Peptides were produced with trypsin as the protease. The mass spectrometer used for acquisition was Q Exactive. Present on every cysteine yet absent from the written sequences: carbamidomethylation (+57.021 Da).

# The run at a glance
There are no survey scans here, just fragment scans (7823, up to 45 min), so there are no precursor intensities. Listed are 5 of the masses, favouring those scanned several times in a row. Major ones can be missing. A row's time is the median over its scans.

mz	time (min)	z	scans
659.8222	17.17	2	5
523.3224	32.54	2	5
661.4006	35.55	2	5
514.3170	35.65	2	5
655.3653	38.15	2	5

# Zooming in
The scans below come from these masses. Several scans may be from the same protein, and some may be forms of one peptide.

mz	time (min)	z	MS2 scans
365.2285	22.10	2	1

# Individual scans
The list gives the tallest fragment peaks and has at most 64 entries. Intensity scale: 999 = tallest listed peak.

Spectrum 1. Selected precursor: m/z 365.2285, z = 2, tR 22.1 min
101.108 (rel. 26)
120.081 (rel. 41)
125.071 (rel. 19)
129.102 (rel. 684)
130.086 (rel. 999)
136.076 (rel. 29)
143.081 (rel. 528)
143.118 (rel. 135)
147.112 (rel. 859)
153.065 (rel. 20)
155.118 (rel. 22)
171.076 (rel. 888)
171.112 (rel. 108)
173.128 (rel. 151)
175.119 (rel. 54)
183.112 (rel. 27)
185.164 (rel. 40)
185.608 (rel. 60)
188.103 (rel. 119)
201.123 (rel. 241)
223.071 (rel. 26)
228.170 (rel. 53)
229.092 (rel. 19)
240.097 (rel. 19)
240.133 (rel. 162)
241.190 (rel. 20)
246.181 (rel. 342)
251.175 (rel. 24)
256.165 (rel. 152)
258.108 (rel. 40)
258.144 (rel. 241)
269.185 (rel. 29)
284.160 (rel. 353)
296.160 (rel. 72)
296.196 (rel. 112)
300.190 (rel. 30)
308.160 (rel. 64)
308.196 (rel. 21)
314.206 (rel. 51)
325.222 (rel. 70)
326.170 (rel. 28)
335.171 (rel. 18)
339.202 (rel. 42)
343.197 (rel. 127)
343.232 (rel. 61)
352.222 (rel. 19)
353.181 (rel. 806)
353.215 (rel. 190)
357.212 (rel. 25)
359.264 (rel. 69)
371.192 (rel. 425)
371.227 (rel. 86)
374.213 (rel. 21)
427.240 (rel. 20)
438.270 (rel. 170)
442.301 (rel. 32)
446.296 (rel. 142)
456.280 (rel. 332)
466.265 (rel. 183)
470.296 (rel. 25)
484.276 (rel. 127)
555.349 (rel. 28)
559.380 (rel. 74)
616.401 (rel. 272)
Match: AADILVK
Match confidence: strong
Assignments: immonium K = 101.108, b2-H2O = 125.071, y1-H2O = 129.102, y1-NH3 = 130.086, b2 = 143.081, y1 = 147.112, y2-H2O = 228.170, b3-H2O = 240.097, y2 = 246.181, b3 = 258.108, a4 = 343.197, b4-H2O = 353.181, y3 = 359.264, b4 = 371.192, a5 = 456.280, b5-H2O = 466.265, b5 = 484.276

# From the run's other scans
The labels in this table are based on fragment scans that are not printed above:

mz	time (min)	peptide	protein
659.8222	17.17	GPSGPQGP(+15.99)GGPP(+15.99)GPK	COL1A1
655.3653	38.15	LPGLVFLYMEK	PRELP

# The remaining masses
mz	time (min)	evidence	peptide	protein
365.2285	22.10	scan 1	AADILVK	-
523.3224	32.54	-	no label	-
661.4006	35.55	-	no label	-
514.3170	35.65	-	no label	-